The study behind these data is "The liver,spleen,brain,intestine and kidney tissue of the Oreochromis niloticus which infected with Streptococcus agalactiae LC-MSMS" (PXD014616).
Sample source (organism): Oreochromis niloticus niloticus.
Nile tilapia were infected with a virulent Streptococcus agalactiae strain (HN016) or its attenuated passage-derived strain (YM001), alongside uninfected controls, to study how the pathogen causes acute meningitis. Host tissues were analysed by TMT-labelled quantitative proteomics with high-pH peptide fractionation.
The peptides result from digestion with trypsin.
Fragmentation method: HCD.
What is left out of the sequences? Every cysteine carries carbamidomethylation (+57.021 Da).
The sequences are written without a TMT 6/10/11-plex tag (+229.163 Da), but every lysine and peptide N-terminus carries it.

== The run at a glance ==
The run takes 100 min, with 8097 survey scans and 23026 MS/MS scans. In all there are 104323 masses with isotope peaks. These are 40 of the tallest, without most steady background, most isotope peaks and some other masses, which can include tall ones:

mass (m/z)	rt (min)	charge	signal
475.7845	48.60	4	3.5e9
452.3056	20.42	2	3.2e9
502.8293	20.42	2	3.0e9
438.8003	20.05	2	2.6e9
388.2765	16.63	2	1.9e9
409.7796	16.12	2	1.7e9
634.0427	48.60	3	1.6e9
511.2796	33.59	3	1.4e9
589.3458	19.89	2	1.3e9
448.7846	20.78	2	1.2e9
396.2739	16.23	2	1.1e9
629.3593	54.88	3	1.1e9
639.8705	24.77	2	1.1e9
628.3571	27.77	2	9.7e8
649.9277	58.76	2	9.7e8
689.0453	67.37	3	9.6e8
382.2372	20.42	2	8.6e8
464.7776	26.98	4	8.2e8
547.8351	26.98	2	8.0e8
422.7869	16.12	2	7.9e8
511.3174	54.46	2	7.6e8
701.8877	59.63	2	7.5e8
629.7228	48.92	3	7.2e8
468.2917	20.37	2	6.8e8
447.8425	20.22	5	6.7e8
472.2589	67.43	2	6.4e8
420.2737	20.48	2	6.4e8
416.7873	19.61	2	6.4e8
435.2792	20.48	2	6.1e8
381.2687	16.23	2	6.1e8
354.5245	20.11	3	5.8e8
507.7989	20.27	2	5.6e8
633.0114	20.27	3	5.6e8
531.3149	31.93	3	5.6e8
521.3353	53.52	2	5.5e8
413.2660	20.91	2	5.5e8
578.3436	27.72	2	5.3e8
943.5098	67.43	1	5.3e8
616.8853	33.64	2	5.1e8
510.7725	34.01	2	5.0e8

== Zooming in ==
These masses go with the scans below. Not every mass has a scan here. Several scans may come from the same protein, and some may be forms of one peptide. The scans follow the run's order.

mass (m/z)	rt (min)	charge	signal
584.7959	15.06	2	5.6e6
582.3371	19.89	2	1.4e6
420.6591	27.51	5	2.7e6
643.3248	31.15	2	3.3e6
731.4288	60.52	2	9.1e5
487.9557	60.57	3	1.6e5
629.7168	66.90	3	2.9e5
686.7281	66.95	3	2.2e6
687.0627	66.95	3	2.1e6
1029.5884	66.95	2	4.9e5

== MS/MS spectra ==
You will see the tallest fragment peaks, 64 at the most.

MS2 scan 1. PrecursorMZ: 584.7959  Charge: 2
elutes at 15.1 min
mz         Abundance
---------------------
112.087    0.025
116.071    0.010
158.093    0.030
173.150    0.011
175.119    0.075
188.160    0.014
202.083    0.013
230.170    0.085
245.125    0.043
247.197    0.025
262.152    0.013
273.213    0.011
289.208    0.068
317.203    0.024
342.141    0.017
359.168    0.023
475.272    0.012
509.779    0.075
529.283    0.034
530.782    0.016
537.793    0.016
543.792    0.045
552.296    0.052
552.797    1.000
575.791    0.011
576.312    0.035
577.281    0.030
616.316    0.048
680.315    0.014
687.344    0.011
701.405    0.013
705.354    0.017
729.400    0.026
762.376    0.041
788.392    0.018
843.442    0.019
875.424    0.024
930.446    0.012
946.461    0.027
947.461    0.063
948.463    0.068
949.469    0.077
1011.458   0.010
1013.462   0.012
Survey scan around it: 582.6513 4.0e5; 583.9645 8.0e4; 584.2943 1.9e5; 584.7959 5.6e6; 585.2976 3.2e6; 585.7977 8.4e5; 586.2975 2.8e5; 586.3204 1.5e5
Marked peaks:
y1 175.119
y2 262.152
y5 576.312
y6 705.354
b1 317.203
b4 680.315
y1-17 158.093
y2-17 245.125
y3-17 359.168
y6-18 687.344
y7-64 788.392
b3-64 529.283
b4-64 616.316
b5-64 729.400
b6-64 843.442
a1 289.208
prec-64^2+ 552.797
prec-18^2+ 575.791
imm. R-17 112.087
cleaved tag 230.170
Candidate: SM[+15.9949]ESINSR
How sure: confident
Lower-ranked matches: none close

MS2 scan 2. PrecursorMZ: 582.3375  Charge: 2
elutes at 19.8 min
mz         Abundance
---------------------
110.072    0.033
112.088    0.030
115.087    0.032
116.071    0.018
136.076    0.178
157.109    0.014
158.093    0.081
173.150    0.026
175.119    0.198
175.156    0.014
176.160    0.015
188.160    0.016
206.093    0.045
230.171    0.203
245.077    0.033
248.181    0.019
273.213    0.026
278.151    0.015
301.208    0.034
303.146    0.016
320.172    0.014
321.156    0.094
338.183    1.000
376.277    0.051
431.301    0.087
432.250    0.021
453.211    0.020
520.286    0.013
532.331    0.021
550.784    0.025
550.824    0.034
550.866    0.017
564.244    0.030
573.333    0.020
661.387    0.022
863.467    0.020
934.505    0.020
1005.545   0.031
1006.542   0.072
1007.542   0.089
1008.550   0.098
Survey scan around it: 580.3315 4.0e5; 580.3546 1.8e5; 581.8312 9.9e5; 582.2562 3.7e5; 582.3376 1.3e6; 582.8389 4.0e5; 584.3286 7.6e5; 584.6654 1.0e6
Marked peaks:
y1 376.277
y4 661.387
y6 863.467
b1 301.208
b2 432.250
a1 273.213
prec-18^2+ 573.333
cleaved tag 230.171
Candidate: AMAGNNK
How sure: fairly confident
Lower-ranked matches: none close

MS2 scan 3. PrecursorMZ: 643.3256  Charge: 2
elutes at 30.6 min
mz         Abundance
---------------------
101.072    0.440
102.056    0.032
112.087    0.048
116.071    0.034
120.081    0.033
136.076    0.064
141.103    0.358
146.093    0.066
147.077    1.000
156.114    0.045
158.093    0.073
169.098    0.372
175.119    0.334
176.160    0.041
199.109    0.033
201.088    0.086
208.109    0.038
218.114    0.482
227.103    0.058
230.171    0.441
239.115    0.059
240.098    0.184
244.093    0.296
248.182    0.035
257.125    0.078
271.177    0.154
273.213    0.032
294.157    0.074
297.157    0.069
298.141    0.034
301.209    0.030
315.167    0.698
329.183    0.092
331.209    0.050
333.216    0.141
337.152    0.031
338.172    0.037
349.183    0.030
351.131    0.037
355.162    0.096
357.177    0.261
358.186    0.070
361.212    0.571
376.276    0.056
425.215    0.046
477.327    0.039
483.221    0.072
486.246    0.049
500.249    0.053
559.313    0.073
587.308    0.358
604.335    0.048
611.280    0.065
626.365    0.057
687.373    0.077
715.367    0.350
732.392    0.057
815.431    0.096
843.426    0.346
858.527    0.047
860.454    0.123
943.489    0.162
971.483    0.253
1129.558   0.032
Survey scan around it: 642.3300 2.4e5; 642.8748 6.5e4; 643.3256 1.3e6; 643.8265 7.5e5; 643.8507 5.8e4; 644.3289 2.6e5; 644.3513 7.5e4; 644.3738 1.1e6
Marked peaks:
y1 147.077
y2 218.114
y3 315.167
b1 361.212
b3 587.308
b4 715.367
b5 843.426
b6 971.483
y2-17 201.088
y3-18 297.157
y3-17 298.141
y4-18 425.215
a1 333.216
a3 559.313
a4 687.373
a5 815.431
a6 943.489
int. PA-28 141.103
int. PA 169.098
int. PE-28 199.109
int. PE 227.103
int. QQ 257.125
int. PEQ-18 337.152
int. PEQ 355.162
int. PEQQ 483.221
int. PEQQQ 611.280
imm. Q 101.072
imm. E 102.056
cleaved tag 230.171
Candidate: MPEQQQPAQ
How sure: confident
Lower-ranked matches: none close

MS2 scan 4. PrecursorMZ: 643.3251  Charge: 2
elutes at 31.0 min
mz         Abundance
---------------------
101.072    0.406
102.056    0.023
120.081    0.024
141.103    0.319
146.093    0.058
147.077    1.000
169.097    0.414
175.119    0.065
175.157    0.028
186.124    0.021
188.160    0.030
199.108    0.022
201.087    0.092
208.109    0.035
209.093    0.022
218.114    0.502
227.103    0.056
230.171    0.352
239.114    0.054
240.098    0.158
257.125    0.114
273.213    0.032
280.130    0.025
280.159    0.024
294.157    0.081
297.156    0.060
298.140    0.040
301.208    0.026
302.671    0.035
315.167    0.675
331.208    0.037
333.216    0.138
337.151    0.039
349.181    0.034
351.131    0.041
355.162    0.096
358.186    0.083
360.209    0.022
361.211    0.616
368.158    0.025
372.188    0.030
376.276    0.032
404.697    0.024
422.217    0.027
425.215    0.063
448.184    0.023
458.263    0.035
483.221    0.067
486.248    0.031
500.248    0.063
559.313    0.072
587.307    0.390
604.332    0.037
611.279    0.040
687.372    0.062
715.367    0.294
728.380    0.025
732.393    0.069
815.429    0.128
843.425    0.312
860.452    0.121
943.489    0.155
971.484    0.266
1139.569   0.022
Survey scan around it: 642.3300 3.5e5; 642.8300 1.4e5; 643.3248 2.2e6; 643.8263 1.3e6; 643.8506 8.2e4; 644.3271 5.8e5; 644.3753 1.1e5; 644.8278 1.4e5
The same precursor as scan 3 and at about the same time. Shared peaks include scan 3's b1, b3, b4, b5, b6, y1, y2 and y3.
Marked peaks:
y1 147.077
y2 218.114
y3 315.167
b1 361.211
b2 458.263
b3 587.307
b4 715.367
b5 843.425
b6 971.484
b8 1139.569
y2-17 201.087
y3-18 297.156
y3-17 298.140
y4-18 425.215
a1 333.216
a3 559.313
a4 687.372
a5 815.429
a6 943.489
int. PA-28 141.103
int. PA 169.097
int. PE-28 199.108
int. PE-18 209.093
int. PE 227.103
int. QQ 257.125
int. PEQ-18 337.151
int. PEQ 355.162
int. PEQQ 483.221
int. PEQQQ 611.279
imm. Q 101.072
imm. E 102.056
cleaved tag 230.171
Candidate: MPEQQQPAQ
How sure: confident
Lower-ranked matches: none close

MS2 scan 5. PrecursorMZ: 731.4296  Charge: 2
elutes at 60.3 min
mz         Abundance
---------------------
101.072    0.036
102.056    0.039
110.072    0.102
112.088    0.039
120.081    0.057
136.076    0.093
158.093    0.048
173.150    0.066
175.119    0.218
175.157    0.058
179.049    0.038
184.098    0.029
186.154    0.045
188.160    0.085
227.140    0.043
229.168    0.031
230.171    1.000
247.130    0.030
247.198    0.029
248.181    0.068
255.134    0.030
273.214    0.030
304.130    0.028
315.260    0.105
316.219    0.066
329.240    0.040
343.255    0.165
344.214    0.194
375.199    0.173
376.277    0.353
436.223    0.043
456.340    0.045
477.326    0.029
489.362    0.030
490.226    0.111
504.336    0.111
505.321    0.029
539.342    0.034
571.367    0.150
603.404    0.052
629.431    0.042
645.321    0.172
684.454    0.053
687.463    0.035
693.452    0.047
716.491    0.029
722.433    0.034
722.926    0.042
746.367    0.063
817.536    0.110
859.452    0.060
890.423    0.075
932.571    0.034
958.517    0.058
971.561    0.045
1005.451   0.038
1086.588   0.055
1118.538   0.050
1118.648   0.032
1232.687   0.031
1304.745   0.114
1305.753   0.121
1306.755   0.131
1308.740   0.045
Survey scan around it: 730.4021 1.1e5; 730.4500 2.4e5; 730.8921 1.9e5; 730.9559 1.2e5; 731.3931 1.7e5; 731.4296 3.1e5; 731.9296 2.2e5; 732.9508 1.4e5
Marked peaks:
y1 376.277
y2 504.336
y3 603.404
y4 716.491
y5 817.536
y6 932.571
y7 1118.648
b1 344.214
b3 645.321
b4 746.367
b5 859.452
b6 958.517
b7 1086.588
a1 316.219
imm. Q 101.072
cleaved tag 230.171
Candidate: NWDTLVQK
How sure: confident
Lower-ranked matches: none close
Probably co-isolated: LLDITADDAER (2+), giving y1 175.119, y3 375.199, b2 456.340, y4 490.226, b3 571.367, b4 684.454, y8 890.423, b7 971.561, y9 1005.451, y10 1118.538

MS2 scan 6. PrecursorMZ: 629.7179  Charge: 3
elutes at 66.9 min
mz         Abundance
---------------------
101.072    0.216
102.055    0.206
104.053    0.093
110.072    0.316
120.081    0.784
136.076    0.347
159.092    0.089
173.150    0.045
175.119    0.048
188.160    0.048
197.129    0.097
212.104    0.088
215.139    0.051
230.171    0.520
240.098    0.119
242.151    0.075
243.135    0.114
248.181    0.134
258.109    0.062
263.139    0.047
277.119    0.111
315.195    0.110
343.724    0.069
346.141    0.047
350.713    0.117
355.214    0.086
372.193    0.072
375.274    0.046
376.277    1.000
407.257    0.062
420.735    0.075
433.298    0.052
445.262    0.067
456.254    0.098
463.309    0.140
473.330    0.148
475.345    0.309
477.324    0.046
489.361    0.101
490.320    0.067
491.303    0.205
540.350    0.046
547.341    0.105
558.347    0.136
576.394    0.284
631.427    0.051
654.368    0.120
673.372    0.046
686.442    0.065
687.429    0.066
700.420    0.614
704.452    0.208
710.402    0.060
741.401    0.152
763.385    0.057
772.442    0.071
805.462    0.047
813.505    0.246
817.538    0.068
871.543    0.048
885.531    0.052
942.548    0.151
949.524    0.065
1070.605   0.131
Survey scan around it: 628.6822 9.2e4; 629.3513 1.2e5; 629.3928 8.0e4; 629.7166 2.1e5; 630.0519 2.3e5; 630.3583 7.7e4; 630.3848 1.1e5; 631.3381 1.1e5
Marked peaks:
y1 376.277
y2 475.345
y3 576.394
y4 704.452
y5 817.538
b2 445.262
b3 558.347
b5 700.420
b6 813.505
b7 942.548
b8 1070.605
y4-18 686.442
y4-17 687.429
y4-18^2+ 343.724
imm. Q 101.072
imm. E 102.055
cleaved tag 230.171
Candidate: TNLAALEQIQTVK
How sure: confident
Lower-ranked matches: none close

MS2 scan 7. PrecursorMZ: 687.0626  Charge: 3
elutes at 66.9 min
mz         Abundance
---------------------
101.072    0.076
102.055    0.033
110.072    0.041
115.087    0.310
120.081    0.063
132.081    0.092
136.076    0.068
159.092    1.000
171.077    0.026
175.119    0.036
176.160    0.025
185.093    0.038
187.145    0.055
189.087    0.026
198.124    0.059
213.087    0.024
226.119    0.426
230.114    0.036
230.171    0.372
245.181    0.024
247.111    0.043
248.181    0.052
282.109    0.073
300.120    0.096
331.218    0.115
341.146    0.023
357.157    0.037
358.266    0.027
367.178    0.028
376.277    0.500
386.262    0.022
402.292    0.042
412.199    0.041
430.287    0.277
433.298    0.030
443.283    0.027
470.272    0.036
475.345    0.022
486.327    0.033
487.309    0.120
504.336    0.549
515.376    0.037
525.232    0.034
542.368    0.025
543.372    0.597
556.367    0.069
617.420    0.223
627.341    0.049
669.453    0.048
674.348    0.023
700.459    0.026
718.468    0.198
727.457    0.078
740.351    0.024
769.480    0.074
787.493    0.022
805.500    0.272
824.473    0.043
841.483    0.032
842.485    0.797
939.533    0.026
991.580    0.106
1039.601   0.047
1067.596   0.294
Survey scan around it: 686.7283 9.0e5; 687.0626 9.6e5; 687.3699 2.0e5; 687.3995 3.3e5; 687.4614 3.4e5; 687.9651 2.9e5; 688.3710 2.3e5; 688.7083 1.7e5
Marked peaks:
y1 376.277
y2 504.336
y3 617.420
y4 718.468
y5 805.500
y6 991.580
b1 331.218
b2 430.287
b3 543.372
b5 727.457
b6 842.485
b7 939.533
b8 1067.596
y1-18 358.266
y2-18 486.327
y2-17 487.309
y4-18 700.459
y5-18 787.493
b6-18 824.473
a2 402.292
a3 515.376
a8 1039.601
int. ST-18 171.077
int. PS 185.093
int. ST 189.087
int. PQ-28 198.124
int. DP 213.087
int. PQ 226.119
int. PSD-18 282.109
int. PSD 300.120
int. DPQ 341.146
int. PQW 412.199
int. PSDPQ 525.232
imm. Q 101.072
imm. W 159.092
cleaved tag 230.171
Candidate: TVLPSDPQWSTLQK via the M+1 peak
How sure: confident
Lower-ranked matches: none close

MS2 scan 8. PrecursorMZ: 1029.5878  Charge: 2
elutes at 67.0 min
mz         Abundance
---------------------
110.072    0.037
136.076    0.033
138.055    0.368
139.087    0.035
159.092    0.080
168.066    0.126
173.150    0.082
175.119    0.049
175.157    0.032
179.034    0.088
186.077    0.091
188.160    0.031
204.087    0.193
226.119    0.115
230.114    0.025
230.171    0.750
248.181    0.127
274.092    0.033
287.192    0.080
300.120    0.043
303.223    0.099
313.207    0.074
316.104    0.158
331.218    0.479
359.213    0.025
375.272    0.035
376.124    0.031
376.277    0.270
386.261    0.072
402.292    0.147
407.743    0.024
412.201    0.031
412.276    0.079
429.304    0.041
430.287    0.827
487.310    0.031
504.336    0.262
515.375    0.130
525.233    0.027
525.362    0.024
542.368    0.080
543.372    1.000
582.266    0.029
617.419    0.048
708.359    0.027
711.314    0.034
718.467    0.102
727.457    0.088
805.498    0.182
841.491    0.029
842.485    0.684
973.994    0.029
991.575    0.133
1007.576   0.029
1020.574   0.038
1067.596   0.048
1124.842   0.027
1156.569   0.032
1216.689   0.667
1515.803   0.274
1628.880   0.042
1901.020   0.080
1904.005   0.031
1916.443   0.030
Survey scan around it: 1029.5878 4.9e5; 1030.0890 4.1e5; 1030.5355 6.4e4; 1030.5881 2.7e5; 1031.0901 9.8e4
Marked peaks:
y1 376.277
y2 504.336
y3 617.419
y4 718.467
y5 805.498
y6 991.575
y8 1216.689
y11 1515.803
y12 1628.880
b1 331.218
b2 430.287
b3 543.372
b5 727.457
b6 842.485
b8 1067.596
y2-17 487.310
b2-18 412.276
b3-18 525.362
a1 303.223
a2 402.292
a3 515.375
prec-18^2+ 1020.574
int. PQ 226.119
int. PSD 300.120
int. PQW 412.201
int. PSDPQ 525.233
int. PSDPQW 711.314
imm. W 159.092
cleaved tag 230.171
Candidate: TVLPSDPQWSTLQK
How sure: confident
Lower-ranked matches: none close

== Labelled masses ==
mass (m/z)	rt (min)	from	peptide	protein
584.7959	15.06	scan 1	SM[+15.9949]ESINSR	RPL30
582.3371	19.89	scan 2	AMAGNNK	HSPA13
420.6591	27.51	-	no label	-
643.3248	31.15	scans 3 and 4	MPEQQQPAQ	RPL30
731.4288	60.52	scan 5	NWDTLVQK	ERAP2
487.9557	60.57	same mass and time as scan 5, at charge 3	NWDTLVQK	ERAP2
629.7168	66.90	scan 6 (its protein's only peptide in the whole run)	TNLAALEQIQTVK	GRIPAP1 (rests on one peptide)
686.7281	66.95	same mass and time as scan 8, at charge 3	TVLPSDPQWSTLQK	ERAP2
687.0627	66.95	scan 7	TVLPSDPQWSTLQK via the M+1 peak	ERAP2
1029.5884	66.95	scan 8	TVLPSDPQWSTLQK	ERAP2

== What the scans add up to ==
- Scans 1, 3 and 4: 2 peptides of Large ribosomal subunit protein eL30 (RPL30, I3J3A6). These scans cover residues 10-17 and 108-116 of its 116 residues.
- Scans 5, 7 and 8: 2 peptides of Aminopeptidase (ERAP2, A0A669E2J8). These scans cover residues 587-600 and 897-904 of its 979 residues.